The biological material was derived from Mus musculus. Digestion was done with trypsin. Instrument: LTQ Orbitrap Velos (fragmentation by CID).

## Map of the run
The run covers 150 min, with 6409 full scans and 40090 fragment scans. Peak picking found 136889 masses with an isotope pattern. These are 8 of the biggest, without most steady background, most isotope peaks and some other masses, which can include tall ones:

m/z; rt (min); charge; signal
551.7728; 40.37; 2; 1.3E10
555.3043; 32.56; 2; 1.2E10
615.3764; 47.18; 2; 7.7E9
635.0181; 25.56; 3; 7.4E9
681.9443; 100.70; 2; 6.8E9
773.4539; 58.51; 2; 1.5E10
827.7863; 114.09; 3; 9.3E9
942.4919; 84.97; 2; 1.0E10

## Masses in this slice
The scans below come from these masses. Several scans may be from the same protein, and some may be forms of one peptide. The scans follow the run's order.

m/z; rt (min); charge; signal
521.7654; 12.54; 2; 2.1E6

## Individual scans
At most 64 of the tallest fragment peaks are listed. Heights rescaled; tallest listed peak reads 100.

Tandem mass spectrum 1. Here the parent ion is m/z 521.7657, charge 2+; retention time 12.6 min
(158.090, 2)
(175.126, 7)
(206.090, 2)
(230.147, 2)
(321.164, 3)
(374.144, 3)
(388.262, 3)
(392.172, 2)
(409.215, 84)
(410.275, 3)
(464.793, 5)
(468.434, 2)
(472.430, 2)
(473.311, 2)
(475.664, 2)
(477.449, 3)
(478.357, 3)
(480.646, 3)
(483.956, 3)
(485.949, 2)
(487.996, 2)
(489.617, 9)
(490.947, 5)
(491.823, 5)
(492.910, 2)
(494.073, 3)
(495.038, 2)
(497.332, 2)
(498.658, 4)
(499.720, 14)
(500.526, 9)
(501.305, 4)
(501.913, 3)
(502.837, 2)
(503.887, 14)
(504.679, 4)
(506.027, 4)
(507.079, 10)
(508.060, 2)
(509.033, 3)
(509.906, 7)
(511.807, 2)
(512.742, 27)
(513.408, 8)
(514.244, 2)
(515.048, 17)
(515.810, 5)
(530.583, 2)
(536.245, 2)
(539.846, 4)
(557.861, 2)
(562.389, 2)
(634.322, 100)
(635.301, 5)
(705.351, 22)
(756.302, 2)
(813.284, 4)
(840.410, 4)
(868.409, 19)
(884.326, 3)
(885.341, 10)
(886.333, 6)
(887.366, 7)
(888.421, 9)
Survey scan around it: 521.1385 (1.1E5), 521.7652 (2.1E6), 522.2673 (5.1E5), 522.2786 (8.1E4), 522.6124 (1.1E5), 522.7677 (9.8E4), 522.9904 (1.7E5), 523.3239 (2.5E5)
Fragment matches: y1 at 175.126, y3 at 409.215, b4 at 634.322, b5 at 705.351, b6 at 868.409, y1-NH3 at 158.090, y2-NH3 at 321.164, a6 at 840.410, parent-H2O 2+ at 512.742
Best hit: (+229.16)-GTMDAYR
Estimated confidence: 85%
Protein: Putative mitochondrial transporter UCP3 (Ucp3, P56501)

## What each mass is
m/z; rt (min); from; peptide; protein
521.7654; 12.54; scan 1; (+229.16)-GTMDAYR; Ucp3